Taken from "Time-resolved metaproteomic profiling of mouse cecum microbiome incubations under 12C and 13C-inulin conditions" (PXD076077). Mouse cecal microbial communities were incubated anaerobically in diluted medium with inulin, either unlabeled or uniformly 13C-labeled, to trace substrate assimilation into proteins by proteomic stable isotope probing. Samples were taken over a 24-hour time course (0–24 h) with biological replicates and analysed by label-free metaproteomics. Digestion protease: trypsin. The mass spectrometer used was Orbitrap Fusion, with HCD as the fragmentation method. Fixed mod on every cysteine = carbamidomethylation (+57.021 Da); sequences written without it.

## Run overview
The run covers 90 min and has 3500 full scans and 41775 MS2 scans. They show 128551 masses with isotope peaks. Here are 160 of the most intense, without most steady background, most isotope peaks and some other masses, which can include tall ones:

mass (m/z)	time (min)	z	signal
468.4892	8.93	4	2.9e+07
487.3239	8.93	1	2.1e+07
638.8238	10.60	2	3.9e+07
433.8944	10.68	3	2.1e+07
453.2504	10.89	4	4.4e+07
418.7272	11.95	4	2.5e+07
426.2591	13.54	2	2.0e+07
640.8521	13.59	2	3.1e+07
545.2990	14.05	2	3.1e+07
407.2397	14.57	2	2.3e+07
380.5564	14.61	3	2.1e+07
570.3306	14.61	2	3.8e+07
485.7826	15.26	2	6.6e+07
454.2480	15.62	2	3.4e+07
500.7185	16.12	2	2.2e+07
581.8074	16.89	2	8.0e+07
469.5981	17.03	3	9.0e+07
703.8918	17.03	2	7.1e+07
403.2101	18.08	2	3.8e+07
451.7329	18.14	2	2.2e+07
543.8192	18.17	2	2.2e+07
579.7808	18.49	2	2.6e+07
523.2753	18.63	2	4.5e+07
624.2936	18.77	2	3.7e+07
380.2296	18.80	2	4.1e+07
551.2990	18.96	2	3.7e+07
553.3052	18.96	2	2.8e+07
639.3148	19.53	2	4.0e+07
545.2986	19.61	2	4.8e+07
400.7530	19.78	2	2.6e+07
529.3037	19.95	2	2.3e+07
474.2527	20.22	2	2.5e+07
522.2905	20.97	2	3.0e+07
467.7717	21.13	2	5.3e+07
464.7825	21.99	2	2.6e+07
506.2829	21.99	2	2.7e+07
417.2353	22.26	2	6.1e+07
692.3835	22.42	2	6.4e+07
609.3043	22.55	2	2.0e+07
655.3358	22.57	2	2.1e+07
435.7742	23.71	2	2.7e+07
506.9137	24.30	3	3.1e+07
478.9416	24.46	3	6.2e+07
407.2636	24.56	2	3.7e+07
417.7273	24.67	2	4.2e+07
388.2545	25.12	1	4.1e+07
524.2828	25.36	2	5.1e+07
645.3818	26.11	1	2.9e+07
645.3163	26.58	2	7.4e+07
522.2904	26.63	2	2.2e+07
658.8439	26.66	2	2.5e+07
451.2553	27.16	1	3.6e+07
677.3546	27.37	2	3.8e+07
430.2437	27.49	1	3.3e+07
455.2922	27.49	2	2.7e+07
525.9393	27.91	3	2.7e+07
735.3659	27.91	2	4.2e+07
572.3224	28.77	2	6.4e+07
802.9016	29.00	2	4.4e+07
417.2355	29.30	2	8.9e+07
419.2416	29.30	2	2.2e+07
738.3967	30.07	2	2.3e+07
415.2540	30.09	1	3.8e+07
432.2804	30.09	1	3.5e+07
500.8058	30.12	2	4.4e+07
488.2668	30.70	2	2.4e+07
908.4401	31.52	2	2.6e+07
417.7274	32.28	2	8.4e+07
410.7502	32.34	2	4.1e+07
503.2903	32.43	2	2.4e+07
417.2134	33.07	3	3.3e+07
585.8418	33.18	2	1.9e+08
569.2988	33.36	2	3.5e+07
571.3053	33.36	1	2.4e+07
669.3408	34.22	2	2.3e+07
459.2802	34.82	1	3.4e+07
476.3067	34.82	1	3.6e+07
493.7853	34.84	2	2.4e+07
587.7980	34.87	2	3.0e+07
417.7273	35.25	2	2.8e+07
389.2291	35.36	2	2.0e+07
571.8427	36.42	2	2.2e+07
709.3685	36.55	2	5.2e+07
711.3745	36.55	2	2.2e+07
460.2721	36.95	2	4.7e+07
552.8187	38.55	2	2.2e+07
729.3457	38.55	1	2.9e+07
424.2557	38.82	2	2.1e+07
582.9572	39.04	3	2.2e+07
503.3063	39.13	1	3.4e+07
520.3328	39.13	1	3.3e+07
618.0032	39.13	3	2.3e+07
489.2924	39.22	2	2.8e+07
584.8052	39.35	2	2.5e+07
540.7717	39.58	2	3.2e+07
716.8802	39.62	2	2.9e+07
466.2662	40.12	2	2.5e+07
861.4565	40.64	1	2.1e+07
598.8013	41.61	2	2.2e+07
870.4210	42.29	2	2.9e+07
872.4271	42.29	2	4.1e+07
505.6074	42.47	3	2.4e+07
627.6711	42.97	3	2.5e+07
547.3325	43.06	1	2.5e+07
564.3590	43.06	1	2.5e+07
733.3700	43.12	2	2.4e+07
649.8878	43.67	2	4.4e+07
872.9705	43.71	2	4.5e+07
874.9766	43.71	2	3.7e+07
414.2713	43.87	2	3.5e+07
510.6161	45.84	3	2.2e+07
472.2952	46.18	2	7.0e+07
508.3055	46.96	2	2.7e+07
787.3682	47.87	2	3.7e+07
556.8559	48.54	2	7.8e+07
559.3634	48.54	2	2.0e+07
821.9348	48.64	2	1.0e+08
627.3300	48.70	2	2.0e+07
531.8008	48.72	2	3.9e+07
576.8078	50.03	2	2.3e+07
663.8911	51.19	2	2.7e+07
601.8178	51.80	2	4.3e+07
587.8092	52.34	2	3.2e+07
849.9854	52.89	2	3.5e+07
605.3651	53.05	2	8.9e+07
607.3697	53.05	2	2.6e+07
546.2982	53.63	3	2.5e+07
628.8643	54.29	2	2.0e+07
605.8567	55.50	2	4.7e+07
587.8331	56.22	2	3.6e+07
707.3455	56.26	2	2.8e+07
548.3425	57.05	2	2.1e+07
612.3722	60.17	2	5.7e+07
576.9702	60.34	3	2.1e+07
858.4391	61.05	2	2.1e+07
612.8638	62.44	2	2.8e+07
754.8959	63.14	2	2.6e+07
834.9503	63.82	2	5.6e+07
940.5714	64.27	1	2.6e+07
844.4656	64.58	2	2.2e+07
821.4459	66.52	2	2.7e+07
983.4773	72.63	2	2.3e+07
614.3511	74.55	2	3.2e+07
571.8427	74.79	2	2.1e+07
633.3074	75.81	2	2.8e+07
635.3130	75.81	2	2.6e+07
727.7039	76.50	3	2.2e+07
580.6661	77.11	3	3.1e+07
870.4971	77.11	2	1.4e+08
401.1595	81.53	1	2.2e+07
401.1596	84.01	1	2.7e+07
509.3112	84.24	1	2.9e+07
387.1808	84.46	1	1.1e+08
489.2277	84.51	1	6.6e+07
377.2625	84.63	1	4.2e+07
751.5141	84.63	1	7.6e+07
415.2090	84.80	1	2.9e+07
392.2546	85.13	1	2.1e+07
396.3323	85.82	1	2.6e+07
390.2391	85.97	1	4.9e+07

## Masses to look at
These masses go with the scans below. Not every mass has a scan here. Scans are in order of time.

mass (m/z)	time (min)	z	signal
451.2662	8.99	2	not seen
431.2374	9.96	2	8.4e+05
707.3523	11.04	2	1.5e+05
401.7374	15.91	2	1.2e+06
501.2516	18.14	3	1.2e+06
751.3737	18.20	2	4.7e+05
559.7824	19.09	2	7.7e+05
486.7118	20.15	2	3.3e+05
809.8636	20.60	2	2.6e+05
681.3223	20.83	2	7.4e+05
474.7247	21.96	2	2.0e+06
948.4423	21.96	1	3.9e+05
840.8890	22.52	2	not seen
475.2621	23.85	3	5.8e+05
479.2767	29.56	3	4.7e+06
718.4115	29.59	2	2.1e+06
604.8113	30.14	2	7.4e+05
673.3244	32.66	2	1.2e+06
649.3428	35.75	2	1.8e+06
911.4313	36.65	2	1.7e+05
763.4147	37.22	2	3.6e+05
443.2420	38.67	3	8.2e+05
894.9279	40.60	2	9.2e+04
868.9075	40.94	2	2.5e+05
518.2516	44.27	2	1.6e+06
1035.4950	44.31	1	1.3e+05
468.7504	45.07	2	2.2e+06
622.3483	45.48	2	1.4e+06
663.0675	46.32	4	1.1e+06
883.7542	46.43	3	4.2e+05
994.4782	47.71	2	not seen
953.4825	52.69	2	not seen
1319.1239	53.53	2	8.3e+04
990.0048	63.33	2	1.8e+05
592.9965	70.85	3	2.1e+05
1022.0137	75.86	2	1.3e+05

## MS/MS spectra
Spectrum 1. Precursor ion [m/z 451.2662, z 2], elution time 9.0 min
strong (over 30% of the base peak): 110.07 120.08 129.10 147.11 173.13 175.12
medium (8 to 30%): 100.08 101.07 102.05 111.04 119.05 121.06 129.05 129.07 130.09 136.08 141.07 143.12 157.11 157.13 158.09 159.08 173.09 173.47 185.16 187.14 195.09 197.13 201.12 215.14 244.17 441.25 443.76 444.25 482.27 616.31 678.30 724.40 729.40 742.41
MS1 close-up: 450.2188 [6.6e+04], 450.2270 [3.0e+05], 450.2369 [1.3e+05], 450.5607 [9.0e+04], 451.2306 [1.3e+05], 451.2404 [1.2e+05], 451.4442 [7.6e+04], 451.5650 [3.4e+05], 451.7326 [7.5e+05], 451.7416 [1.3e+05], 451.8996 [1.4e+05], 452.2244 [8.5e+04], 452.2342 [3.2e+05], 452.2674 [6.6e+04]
Proposed peptides:
1) RPEVIER as its M+3 isotope	probable, 90%
Annotated peaks:
102.05  imm E
157.11  y1-H2O
158.09  y1-NH3
175.12  y1
441.25  prec-NH3++
482.27  b4
724.40  b6
742.41  y6

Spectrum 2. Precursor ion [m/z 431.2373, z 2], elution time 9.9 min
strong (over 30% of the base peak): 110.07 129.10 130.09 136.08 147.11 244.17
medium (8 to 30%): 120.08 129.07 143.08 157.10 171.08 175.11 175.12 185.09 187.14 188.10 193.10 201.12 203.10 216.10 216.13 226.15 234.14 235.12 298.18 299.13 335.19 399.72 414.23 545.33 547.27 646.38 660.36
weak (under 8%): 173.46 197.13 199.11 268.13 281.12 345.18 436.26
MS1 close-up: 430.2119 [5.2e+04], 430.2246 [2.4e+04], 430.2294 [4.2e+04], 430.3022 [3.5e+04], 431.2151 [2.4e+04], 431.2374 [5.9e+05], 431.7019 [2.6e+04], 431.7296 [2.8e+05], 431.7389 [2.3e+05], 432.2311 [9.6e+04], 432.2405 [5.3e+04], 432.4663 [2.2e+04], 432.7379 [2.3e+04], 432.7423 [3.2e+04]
Proposed peptides:
1) NTTIPTSK	probable, 85%
Annotated peaks:
129.10  y1-H2O
130.09  y1-NH3
147.11  y1
188.10  a2
216.10  b2
216.13  y2-H2O
234.14  y2
299.13  b3-H2O
335.19  y3
414.23  y4-H2O
545.33  y5
646.38  y6

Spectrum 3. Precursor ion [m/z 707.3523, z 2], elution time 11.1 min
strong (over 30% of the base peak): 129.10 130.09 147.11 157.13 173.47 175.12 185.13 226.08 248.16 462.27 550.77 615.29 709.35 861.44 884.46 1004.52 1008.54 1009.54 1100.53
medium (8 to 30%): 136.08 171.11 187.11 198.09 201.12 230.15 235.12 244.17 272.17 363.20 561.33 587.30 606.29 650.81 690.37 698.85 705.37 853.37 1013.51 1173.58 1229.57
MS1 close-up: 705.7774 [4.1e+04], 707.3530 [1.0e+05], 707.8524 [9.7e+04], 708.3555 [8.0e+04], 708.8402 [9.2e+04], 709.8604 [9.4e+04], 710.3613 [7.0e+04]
Proposed peptides:
1) LAESEGHEVVTSR	secure, 99%
Annotated peaks:
157.13  a2
175.12  y1
185.13  b2
363.20  y3
462.27  y4
550.77  y10++
561.33  y5
606.29  y11-H2O++
615.29  y11++
650.81  y12++
690.37  y6
853.37  b8
884.46  y8
1013.51  y9
1100.53  y10
1229.57  y11

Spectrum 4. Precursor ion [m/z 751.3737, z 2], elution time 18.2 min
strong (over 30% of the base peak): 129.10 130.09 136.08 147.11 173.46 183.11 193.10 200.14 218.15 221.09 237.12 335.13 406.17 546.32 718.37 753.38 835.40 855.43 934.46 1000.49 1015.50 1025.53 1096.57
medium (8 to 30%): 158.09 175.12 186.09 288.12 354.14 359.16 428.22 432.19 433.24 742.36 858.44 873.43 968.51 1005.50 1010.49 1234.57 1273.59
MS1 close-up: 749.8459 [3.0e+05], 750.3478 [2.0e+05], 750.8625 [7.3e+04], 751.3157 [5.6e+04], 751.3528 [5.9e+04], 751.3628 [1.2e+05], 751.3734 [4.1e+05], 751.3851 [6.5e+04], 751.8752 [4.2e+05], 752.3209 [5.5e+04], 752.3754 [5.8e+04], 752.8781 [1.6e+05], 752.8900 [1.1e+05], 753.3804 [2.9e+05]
Proposed peptides:
1) GYNAAGIHGDLSQAK	secure, 99%
Annotated peaks:
129.10  y1-H2O
130.09  y1-NH3
136.08  imm Y
147.11  y1
158.09  internal-NA-CO
186.09  internal-NA
193.10  a2
200.14  y2-H2O
218.15  y2
221.09  b2
335.13  b3
406.17  b4
428.22  y8++
433.24  y4
546.32  y5
718.37  y7
742.36  prec-H2O++
855.43  y8
968.51  y9
1025.53  y10
1096.57  y11

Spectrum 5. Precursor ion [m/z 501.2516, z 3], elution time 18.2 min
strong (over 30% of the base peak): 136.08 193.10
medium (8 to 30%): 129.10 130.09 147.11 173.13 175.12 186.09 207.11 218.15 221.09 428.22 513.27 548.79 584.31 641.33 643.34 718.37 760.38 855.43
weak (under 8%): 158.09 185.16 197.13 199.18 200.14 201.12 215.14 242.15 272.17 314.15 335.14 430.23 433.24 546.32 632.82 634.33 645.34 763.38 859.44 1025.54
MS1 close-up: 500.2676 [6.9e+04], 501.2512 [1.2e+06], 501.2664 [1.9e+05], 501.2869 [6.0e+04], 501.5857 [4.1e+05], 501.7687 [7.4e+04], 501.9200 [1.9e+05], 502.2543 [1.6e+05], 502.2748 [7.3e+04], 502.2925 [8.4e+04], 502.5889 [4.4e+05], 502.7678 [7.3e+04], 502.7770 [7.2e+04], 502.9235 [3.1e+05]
Same neutral mass as scan 4, in a different charge state and at about the same time. The peaks in common include scan 4's y1, y2, y4, y5, y7, y8, y8++ and y10.
Proposed peptides:
1) GYNAAGIHGDLSQAK	secure, 99%
Annotated peaks:
129.10  y1-H2O
130.09  y1-NH3
136.08  imm Y
147.11  y1
158.09  internal-NA-CO
186.09  internal-NA
193.10  a2
200.14  y2-H2O
201.12  y2-NH3
218.15  y2
221.09  b2
242.15  internal-AGI
314.15  internal-NAAG
335.14  b3
428.22  y8++
433.24  y4
513.27  y10++
546.32  y5
548.79  y11++
584.31  y12++
632.82  y13-NH3++
641.33  y13++
643.34  y6-H2O
718.37  y7
855.43  y8
1025.54  y10

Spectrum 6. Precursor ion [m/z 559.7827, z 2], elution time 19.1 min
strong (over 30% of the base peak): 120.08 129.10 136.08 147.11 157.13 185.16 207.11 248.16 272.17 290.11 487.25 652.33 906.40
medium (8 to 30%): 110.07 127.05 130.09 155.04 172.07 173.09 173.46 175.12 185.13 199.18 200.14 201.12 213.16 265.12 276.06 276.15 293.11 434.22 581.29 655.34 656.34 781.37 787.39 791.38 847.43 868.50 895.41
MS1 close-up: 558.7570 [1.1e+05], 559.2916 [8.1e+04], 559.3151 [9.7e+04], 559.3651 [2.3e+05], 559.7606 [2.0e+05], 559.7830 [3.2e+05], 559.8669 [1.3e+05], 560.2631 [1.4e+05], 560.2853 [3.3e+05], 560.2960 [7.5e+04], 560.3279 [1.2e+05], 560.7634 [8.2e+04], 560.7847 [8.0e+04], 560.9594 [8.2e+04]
Proposed peptides:
1) LVDTLEGDEK	probable, 90%
Annotated peaks:
129.10  y1-H2O
130.09  y1-NH3
147.11  y1
185.16  a2
213.16  b2
276.15  y2
791.38  y7
906.40  y8
Probably mixed in: GNYEAFADTK/2 at m/z 558.25, with b2 172.07, y2 248.16, y4 434.22, y5 581.29, y6 652.33, y7 781.37

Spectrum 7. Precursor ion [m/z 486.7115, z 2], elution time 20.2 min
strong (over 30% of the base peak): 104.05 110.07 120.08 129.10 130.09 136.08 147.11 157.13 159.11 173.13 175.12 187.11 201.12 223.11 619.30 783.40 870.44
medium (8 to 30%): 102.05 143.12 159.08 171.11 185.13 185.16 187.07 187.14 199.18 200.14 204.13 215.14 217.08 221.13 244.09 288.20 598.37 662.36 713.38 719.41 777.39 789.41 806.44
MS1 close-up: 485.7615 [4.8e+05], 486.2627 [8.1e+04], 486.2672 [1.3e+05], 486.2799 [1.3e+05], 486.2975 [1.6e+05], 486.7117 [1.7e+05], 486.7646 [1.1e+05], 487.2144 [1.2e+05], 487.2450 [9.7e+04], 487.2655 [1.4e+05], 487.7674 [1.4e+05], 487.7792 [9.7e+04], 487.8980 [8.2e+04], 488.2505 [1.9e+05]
Proposed peptides:
1) MTEFMADK	uncertain, 60%
Annotated peaks:
102.05  imm E
104.05  imm M
120.08  imm F
129.10  y1-H2O
130.09  y1-NH3
147.11  y1

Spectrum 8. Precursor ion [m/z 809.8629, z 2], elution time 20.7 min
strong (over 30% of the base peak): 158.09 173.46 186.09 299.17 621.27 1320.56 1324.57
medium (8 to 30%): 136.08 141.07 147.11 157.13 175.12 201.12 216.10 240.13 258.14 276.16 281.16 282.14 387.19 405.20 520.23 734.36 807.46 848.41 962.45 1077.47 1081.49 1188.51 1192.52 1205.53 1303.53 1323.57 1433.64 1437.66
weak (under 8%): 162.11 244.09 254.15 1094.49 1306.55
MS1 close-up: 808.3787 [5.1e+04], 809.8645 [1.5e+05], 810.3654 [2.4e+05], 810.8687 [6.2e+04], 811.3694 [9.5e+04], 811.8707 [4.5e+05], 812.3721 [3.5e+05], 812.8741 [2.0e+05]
Proposed peptides:
1) NAIDQDNNLTDEEK	secure, 99%
Annotated peaks:
147.11  y1
158.09  a2
186.09  b2
216.10  internal-DQ-CO
244.09  internal-DQ
258.14  y2-H2O
276.16  y2
281.16  b3-H2O
282.14  b3-NH3
299.17  b3
387.19  y3-H2O
405.20  y3
520.23  y4
621.27  y5
734.36  y6
848.41  y7
962.45  y8
1077.47  y9
1081.49  b10-H2O
1188.51  y10-NH3
1205.53  y10
1303.53  y11-NH3
1320.56  y11
1433.64  y12

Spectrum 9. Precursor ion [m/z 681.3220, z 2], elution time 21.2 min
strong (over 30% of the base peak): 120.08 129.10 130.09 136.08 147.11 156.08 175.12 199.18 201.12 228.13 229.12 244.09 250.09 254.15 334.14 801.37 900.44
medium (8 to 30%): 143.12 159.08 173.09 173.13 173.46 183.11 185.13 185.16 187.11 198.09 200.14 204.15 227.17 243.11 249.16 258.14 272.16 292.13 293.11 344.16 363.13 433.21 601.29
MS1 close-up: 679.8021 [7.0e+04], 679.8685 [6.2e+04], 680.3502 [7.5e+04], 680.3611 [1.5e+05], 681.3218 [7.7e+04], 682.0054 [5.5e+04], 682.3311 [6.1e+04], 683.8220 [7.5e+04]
Proposed peptides:
1) ASGM[Oxidation]VVEASGLTSH	secure, 99%
Annotated peaks:
156.08  y1
159.08  b2
198.09  b3-H2O
243.11  y2
344.16  y3
363.13  b4
601.29  y6
801.37  y8
900.44  y9

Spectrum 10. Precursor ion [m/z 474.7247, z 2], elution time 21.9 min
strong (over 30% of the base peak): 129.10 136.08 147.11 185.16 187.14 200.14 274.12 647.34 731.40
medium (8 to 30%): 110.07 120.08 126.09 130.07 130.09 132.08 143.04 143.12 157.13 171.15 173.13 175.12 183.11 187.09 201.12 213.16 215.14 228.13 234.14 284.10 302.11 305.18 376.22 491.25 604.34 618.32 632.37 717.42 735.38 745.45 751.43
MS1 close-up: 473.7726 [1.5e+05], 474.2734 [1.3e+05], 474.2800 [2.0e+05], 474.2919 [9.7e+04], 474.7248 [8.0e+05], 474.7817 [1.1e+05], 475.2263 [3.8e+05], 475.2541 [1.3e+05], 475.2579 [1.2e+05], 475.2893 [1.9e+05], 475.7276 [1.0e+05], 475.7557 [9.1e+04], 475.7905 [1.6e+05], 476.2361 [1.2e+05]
Proposed peptides:
1) DWGVDAASK	secure, 99%
Annotated peaks:
129.10  y1-H2O
130.09  y1-NH3
147.11  y1
234.14  y2
274.12  a2
284.10  b2-H2O
302.11  b2
305.18  y3
376.22  y4
491.25  y5
647.34  y7

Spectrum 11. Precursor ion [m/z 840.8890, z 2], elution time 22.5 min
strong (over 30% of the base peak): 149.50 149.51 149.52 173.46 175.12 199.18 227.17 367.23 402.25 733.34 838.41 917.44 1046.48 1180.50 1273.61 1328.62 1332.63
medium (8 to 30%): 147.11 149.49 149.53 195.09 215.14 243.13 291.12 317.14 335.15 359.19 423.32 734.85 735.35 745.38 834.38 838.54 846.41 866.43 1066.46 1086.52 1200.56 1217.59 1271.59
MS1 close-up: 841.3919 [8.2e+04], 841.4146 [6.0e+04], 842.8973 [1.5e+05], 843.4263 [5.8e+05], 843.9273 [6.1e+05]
Proposed peptides:
1) NTHGANGYSYVDLNR	secure, 99%
Annotated peaks:
175.12  y1
335.15  b3-H2O
402.25  y3
733.34  y13++
866.43  y7
1086.52  y9
1200.56  y10
1271.59  y11
1328.62  y12

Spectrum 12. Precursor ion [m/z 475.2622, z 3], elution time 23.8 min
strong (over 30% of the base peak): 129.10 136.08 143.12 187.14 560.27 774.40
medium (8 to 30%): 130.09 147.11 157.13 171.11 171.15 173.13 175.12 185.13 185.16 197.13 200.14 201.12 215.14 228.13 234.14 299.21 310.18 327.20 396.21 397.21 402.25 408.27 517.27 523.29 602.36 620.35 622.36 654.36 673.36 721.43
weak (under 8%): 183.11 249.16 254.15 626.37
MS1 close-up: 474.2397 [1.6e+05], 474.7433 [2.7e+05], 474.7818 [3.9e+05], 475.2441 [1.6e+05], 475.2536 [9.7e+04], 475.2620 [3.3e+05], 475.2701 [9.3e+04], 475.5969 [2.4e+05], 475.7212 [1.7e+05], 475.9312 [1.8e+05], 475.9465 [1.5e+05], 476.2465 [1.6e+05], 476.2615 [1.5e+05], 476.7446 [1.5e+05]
Proposed peptides:
1) VRPD[Methyl]TAHIELMK	outside chance, 30%
2) VR[Methyl]PDTAHIELMK	outside chance, 10%
Annotated peaks (top candidate):
129.10  y1-H2O
130.09  y1-NH3
147.11  y1
396.21  b7++
517.27  b9++
654.36  b6
774.40  b7-NH3

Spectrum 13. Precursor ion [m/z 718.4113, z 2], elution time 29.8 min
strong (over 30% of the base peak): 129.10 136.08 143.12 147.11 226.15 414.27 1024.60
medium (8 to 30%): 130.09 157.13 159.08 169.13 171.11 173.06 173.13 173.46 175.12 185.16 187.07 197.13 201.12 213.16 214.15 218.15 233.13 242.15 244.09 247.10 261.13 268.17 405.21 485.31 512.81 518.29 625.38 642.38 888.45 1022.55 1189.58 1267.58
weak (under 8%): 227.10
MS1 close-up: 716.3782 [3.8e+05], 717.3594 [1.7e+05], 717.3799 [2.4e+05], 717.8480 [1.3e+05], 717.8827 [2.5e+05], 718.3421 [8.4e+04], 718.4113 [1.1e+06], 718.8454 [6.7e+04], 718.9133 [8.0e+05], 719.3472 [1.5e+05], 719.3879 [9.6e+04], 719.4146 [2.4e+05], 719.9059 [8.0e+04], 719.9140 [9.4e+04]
Proposed peptides:
1) GEPKPELSLAPVAK	probable, 90%
Annotated peaks:
129.10  y1-H2O
130.09  y1-NH3
147.11  y1
159.08  a2
187.07  b2
201.12  y2-NH3
218.15  y2
268.17  internal-APV
414.27  y4
485.31  y5
512.81  y10++
625.38  y12++
1022.55  b10
1024.60  y10

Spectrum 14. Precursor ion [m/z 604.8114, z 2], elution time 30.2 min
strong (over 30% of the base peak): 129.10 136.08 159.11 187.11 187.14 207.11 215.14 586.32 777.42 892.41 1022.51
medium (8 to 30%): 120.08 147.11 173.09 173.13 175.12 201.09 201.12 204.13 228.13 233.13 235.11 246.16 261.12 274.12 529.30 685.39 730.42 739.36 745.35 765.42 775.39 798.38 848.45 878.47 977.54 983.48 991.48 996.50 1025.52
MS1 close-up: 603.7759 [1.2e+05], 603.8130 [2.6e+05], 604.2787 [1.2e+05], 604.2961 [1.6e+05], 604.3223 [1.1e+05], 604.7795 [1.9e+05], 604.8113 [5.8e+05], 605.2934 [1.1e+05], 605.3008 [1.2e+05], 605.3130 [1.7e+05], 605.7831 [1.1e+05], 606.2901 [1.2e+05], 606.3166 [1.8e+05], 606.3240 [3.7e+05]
Proposed peptides:
1) SVSSYVGPLDGK	secure, 99%
Annotated peaks:
129.10  y1-H2O
136.08  imm Y
147.11  y1
159.11  a2
187.11  b2
204.13  y2
529.30  y5
586.32  y6
685.39  y7
848.45  y8
1022.51  y10

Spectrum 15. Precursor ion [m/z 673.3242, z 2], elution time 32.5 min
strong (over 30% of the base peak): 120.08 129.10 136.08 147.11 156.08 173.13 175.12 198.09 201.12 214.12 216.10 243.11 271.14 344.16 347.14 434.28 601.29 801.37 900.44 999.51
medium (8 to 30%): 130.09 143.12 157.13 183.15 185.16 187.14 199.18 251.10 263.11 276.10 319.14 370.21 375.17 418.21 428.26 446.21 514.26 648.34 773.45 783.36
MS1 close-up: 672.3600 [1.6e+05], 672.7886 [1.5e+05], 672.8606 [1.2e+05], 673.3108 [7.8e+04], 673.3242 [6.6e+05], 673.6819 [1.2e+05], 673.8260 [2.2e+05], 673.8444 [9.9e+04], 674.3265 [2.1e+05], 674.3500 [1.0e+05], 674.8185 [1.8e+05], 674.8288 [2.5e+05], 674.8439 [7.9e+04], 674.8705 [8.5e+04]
Against scan 9, the neutral mass is about 16.00 Da lighter. Recurring here: that scan's y1, y2, y3, y6, y8 and y9. Shifted by that mass: that scan's b4 to 347.14.
Proposed peptides:
1) ASGMVVEASGLTSH	secure, 99%
Annotated peaks:
156.08  y1
198.09  b3-H2O
216.10  b3
243.11  y2
276.10  internal-SGM
319.14  a4
344.16  y3
347.14  b4
375.17  internal-SGMV
418.21  a5
446.21  b5
514.26  y5
601.29  y6
783.36  y8-H2O
801.37  y8
900.44  y9
999.51  y10

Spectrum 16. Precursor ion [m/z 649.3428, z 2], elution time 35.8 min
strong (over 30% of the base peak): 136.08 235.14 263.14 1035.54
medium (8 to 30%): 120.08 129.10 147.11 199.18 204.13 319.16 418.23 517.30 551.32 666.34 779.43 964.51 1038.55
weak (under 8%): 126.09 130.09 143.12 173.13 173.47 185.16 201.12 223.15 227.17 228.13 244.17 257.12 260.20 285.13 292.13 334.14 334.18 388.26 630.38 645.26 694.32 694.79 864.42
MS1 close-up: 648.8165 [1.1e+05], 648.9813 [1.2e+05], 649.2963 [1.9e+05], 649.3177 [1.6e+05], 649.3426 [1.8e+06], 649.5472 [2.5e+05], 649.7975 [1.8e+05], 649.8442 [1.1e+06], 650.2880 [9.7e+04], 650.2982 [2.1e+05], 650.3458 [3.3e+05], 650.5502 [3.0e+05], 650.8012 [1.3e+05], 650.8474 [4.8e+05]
Proposed peptides:
1) YVAGQIDYQLK	secure, 99%
Annotated peaks:
129.10  y1-H2O
130.09  y1-NH3
136.08  imm Y
147.11  y1
228.13  internal-VAG
235.14  a2
257.12  internal-AGQ
260.20  y2
263.14  b2
292.13  internal-YQ
334.18  b3
388.26  y3
551.32  y4
666.34  y5
779.43  y6
964.51  y8
1035.54  y9

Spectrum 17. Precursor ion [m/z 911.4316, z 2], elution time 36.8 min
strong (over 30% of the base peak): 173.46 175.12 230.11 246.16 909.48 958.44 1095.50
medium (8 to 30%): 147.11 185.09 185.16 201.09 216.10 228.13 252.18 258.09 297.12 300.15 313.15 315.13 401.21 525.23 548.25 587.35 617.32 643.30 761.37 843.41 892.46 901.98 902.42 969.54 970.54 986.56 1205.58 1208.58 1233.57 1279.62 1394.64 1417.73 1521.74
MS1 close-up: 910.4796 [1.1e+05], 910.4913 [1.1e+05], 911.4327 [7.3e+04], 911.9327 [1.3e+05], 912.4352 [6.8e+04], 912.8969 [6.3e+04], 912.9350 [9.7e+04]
Proposed peptides:
1) EQGLDAIHDTVHEMAR	secure, 99%
Annotated peaks:
175.12  y1
230.11  a2
246.16  y2
297.12  b3-H2O
300.15  internal-LDA
315.13  b3
525.23  b5-H2O
548.25  y9++
643.30  y5
843.41  y7
902.42  prec-H2O++
958.44  y8
1095.50  y9
1208.58  y10
1279.62  y11
1394.64  y12

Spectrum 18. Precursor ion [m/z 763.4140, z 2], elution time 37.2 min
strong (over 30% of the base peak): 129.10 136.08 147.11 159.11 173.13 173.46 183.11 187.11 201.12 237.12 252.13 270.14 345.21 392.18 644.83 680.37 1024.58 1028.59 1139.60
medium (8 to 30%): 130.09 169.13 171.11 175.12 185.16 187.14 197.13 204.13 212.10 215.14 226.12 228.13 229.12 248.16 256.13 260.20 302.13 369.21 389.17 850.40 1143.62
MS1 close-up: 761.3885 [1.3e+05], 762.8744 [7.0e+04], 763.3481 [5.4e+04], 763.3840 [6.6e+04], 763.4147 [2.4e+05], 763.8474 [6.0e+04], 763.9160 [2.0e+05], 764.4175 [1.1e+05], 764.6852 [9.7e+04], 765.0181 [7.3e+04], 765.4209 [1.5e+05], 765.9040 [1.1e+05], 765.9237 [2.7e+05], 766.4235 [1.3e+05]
Proposed peptides:
1) LSSVDPNLQNIPTK	probable, 90%
Annotated peaks:
129.10  y1-H2O
130.09  y1-NH3
147.11  y1
173.13  a2
183.11  b2-H2O
201.12  b2
248.16  y2
270.14  b3-H2O
302.13  internal-SVD
345.21  y3
369.21  b4-H2O
389.17  internal-SSVD
680.37  internal-PNLQNI
1024.58  y9
1139.60  y10

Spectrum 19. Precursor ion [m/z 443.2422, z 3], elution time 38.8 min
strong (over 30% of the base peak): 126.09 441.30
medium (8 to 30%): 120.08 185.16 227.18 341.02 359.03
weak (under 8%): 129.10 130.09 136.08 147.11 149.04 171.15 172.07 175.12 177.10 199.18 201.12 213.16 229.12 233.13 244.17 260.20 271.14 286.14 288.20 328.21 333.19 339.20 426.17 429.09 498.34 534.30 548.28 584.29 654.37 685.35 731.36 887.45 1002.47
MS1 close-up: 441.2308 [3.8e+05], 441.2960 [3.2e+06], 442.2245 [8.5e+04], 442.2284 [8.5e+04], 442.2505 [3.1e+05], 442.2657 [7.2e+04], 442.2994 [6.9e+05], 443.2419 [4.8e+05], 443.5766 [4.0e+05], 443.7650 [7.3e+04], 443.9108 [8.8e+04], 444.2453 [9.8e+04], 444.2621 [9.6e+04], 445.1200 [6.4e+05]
Proposed peptides:
1) VILDGVFNHTGR	probable, 90%
Annotated peaks:
120.08  imm F
175.12  y1
185.16  a2
213.16  b2
333.19  y3
584.29  y5
731.36  y6
887.45  y8
1002.47  y9

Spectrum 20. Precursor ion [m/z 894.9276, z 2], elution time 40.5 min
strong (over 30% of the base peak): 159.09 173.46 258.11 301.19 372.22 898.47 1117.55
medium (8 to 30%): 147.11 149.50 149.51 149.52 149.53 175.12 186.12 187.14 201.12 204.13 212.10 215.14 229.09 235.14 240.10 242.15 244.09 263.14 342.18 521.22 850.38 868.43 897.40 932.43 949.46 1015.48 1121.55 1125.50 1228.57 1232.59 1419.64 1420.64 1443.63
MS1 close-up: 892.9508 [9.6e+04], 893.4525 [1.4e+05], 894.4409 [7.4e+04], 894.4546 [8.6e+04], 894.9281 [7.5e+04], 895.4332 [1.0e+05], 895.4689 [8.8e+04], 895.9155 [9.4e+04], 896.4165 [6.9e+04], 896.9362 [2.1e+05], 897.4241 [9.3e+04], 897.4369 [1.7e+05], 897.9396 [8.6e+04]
Proposed peptides:
1) VDITDQPAVTIDGDDSK	probable, 90%
Annotated peaks:
147.11  y1
521.22  y5
850.38  y8
932.43  y9-NH3
949.46  y9
1117.55  y11
1228.57  y12-NH3

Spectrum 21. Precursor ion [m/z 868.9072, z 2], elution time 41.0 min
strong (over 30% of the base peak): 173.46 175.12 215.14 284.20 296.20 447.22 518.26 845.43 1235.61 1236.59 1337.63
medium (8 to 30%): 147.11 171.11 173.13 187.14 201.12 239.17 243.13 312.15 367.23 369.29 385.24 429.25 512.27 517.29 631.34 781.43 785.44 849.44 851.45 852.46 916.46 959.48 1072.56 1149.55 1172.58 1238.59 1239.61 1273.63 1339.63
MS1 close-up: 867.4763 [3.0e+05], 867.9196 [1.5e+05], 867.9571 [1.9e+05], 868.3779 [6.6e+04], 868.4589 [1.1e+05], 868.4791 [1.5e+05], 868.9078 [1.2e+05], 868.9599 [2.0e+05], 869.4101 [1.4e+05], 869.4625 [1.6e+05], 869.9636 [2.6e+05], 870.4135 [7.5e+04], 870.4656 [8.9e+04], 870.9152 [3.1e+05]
Proposed peptides:
1) NGNSEYLDNVIAGNEK	probable, 90%
Annotated peaks:
147.11  y1
447.22  y4
518.26  y5
631.34  y6
959.48  y9
1072.56  y10

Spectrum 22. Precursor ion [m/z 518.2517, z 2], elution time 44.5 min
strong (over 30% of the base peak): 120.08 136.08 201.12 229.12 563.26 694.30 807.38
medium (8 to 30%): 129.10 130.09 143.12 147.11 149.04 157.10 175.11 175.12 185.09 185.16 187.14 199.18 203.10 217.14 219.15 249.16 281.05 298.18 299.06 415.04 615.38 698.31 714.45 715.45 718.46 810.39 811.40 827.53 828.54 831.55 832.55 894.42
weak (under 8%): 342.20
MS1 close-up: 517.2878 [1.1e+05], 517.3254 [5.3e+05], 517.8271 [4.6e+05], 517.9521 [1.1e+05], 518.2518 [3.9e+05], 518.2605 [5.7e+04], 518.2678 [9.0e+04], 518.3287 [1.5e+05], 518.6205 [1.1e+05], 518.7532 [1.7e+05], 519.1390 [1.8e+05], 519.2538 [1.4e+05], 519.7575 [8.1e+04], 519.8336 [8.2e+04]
Proposed peptides:
1) DIIMCLDR	probable, 95%
Annotated peaks:
175.12  y1
201.12  a2
229.12  b2
342.20  b3
563.26  y4
694.30  y5
807.38  y6

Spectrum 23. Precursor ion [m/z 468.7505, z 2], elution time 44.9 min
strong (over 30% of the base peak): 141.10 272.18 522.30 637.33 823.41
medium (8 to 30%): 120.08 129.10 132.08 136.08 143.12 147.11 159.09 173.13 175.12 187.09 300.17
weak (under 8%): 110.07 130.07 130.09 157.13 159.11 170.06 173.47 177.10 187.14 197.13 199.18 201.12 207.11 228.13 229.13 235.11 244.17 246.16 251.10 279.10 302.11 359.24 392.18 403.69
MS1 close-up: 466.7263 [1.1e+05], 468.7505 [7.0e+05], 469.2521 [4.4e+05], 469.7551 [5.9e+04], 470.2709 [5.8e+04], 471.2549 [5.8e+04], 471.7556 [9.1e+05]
Proposed peptides:
1) LWDYLAR	secure, 99%
Annotated peaks:
136.08  imm Y
159.09  imm W
175.12  y1
229.13  y2-NH3
246.16  y2
251.10  internal-DY-CO
272.18  a2
279.10  internal-DY
300.17  b2
302.11  internal-WD
359.24  y3
392.18  internal-DYL
403.69  y6-NH3++
522.30  y4
637.33  y5
823.41  y6

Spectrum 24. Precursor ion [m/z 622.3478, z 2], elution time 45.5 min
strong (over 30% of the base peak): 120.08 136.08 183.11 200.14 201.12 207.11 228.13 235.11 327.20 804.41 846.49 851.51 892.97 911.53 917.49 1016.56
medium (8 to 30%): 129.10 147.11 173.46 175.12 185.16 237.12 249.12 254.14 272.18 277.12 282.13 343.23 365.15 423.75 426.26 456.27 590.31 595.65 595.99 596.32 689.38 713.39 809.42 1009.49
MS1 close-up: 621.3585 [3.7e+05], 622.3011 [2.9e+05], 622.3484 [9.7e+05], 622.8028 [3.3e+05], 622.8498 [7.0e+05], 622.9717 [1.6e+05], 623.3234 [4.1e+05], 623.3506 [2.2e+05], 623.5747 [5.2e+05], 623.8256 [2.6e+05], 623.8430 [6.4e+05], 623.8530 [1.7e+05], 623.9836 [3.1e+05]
Proposed peptides:
1) NLVIDVTGADVK	secure, 99%
Annotated peaks:
129.10  y1-H2O
147.11  y1
200.14  a2
228.13  b2
327.20  b3
590.31  y6
689.38  y7
804.41  y8
917.49  y9
1016.56  y10

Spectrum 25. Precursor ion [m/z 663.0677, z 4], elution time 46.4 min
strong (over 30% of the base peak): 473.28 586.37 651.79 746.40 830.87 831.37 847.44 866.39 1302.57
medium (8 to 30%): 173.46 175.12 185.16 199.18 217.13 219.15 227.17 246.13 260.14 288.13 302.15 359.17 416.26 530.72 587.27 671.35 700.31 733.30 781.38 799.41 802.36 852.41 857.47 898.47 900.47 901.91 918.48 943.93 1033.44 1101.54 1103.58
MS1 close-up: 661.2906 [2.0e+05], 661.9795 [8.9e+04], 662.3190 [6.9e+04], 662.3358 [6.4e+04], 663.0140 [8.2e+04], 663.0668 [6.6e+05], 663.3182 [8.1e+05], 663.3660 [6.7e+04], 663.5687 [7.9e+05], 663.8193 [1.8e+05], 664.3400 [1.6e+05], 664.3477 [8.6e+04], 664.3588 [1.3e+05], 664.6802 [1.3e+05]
Proposed peptides:
1) NETHNHPTEIEPFGGAATCLGGAIR	probable, 85%
2) NETHNHPTEIEPFGGAATCIGGAIR	outside chance, 10%
Annotated peaks (top candidate):
175.12  y1
302.15  internal-PFG
359.17  internal-PFGG
416.26  y4
473.28  y5
530.72  b9++
586.37  y6
587.27  b10++
651.79  b11++
700.31  b12++
733.30  b6
746.40  y7
802.36  b14++
830.87  b15++
831.37  b15++ isotope
847.44  y8
866.39  b16++
900.47  y9-H2O
901.91  b17++
918.48  y9
943.93  b18-NH3++
1302.57  b11

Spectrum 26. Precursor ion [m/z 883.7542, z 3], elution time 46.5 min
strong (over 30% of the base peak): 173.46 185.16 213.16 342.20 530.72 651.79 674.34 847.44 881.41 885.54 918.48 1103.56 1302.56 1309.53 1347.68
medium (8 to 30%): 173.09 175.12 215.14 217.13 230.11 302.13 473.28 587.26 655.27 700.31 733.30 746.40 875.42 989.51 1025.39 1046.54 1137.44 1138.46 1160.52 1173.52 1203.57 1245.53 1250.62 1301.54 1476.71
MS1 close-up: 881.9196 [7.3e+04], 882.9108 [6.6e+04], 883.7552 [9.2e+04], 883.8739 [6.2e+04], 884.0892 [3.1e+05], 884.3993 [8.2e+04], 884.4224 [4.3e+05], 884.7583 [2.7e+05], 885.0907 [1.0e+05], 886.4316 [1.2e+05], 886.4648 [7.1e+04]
Same neutral mass as scan 25, at another charge and at about the same time. The peaks in common include scan 25's b11, b11++, b12++, y1, y5, y7, y8 and y9.
Proposed peptides:
1) NETHNHPTEIEPFGGAATCLGGAIR	probable, 85%
2) NETHNHPTEIEPFGGAATCIGGAIR	outside chance, 10%
Annotated peaks (top candidate):
173.09  internal-AT
175.12  y1
473.28  y5
530.72  b9++
587.26  b10++
651.79  b11++
674.34  y14++
700.31  b12++
733.30  b6
746.40  y7
847.44  y8
918.48  y9
989.51  y10
1046.54  y11
1103.56  y12
1173.52  b10
1203.57  y23++
1250.62  y13
1302.56  b11
1347.68  y14
1476.71  y15

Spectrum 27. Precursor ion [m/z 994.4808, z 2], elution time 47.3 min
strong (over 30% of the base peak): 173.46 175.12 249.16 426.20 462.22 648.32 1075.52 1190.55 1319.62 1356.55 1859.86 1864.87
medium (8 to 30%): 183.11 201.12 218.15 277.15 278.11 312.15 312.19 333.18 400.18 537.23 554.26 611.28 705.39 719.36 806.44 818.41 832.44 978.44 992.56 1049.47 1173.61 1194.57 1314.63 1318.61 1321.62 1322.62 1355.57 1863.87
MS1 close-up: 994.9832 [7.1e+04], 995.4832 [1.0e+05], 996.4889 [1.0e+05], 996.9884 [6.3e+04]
Proposed peptides:
1) KIGENQGADGGELASVEDAK	secure, 99%
Annotated peaks:
201.12  y2-NH3
218.15  y2
333.18  y3
462.22  y4
648.32  y6
719.36  y7
832.44  y8
1075.52  y11
1190.55  y12
1318.61  y14
1319.62  y14 isotope
1322.62  b14-H2O
1859.86  y19

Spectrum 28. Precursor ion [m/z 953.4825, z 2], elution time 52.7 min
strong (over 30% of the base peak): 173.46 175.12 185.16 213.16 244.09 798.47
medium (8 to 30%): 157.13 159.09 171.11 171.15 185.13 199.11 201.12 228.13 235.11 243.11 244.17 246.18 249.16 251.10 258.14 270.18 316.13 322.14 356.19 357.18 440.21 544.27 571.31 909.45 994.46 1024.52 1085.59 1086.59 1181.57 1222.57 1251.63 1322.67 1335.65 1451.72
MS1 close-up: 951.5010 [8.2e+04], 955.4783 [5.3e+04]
Proposed peptides:
1) ALESGLIDLSHNTFSSSK	uncertain, 60%
Annotated peaks:
157.13  a2
185.13  b2
440.21  b5-H2O
571.31  b6
909.45  y17-NH3++
994.46  y9
1222.57  y11
1335.65  y12

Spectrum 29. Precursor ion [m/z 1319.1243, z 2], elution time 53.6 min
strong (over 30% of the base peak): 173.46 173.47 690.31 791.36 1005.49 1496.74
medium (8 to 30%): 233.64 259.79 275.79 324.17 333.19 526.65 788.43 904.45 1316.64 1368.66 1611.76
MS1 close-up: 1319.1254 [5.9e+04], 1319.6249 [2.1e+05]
Proposed peptides: no peptide assigned

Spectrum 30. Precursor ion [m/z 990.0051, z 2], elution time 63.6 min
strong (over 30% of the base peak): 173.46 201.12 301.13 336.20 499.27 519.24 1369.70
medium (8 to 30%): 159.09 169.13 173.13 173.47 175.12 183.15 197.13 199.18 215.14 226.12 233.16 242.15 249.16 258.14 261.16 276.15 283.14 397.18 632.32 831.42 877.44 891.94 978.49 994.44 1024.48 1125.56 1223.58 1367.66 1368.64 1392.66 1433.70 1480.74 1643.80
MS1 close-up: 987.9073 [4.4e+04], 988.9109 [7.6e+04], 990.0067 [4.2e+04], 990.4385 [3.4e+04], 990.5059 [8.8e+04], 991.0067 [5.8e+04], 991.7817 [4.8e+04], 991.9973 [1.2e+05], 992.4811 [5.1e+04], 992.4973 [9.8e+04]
Proposed peptides: no confident match

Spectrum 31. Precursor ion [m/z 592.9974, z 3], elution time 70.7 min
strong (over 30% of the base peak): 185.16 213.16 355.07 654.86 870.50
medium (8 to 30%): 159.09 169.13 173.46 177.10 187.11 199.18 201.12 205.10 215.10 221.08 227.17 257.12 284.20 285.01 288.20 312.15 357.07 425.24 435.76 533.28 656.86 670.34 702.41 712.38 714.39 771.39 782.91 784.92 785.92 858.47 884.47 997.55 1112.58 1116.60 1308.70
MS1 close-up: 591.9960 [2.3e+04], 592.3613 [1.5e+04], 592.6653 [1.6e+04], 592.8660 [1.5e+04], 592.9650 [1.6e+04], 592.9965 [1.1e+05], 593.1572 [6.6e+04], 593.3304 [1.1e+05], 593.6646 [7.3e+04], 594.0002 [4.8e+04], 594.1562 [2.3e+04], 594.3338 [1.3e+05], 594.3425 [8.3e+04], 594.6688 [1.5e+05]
Proposed peptides:
1) LVAANPVDILTHATWR	secure, 99%
Annotated peaks:
159.09  imm W
185.16  a2
187.11  internal-VD-CO
199.18  internal-IL-CO
213.16  b2
215.10  internal-VD
227.17  internal-IL
257.12  internal-AAN
284.20  b3
312.15  internal-PVD
425.24  internal-PVDI
533.28  y4
654.86  y11++
670.34  y5
771.39  y6
782.91  y14++
884.47  y7
997.55  y8
1112.58  y9
1308.70  y11

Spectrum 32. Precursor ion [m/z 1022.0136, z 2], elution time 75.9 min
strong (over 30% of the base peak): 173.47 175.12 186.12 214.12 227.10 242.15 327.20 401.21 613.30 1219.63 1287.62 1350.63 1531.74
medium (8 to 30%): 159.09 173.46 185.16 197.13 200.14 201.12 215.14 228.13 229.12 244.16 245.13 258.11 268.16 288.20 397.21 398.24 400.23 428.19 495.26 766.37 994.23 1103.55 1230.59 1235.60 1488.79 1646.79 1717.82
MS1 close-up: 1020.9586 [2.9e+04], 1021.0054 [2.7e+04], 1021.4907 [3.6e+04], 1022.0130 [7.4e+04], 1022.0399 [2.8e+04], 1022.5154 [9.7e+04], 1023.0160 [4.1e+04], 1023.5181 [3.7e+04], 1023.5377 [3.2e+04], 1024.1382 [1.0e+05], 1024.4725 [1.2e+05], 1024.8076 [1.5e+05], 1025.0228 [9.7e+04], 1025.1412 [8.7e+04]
Proposed peptides:
1) NVLANPFGQEQAWNWIR	secure, 99%
Annotated peaks:
159.09  imm W
175.12  y1
186.12  a2
214.12  b2
288.20  y2
327.20  b3
398.24  b4
495.26  b5-NH3
766.37  y12++
1230.59  y9
1287.62  y10
1531.74  y12

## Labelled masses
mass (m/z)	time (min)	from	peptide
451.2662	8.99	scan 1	RPEVIER as its M+3 isotope
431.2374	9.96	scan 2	NTTIPTSK
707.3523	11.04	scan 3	LAESEGHEVVTSR
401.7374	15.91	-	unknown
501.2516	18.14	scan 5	GYNAAGIHGDLSQAK
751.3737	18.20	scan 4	GYNAAGIHGDLSQAK
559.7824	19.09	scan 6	LVDTLEGDEK
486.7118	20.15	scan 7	MTEFMADK (uncertain)
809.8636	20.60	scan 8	NAIDQDNNLTDEEK
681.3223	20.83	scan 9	ASGM[Oxidation]VVEASGLTSH
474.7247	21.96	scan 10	DWGVDAASK
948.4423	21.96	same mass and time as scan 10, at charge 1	DWGVDAASK
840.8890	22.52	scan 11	NTHGANGYSYVDLNR
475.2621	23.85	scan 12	VRPD[Methyl]TAHIELMK (only a guess)
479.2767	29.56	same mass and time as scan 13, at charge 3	GEPKPELSLAPVAK
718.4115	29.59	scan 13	GEPKPELSLAPVAK
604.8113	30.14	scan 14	SVSSYVGPLDGK
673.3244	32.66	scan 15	ASGMVVEASGLTSH
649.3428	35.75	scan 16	YVAGQIDYQLK
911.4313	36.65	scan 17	EQGLDAIHDTVHEMAR
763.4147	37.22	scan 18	LSSVDPNLQNIPTK
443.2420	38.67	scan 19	VILDGVFNHTGR
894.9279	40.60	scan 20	VDITDQPAVTIDGDDSK
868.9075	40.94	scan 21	NGNSEYLDNVIAGNEK
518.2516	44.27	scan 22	DIIMCLDR
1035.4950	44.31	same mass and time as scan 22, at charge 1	DIIMCLDR
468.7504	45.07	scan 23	LWDYLAR
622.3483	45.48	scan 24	NLVIDVTGADVK
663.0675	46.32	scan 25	NETHNHPTEIEPFGGAATCLGGAIR
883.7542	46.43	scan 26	NETHNHPTEIEPFGGAATCLGGAIR
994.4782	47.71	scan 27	KIGENQGADGGELASVEDAK
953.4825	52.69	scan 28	ALESGLIDLSHNTFSSSK (uncertain)
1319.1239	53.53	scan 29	unknown
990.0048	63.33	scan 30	unknown
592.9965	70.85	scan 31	LVAANPVDILTHATWR
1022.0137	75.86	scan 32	NVLANPFGQEQAWNWIR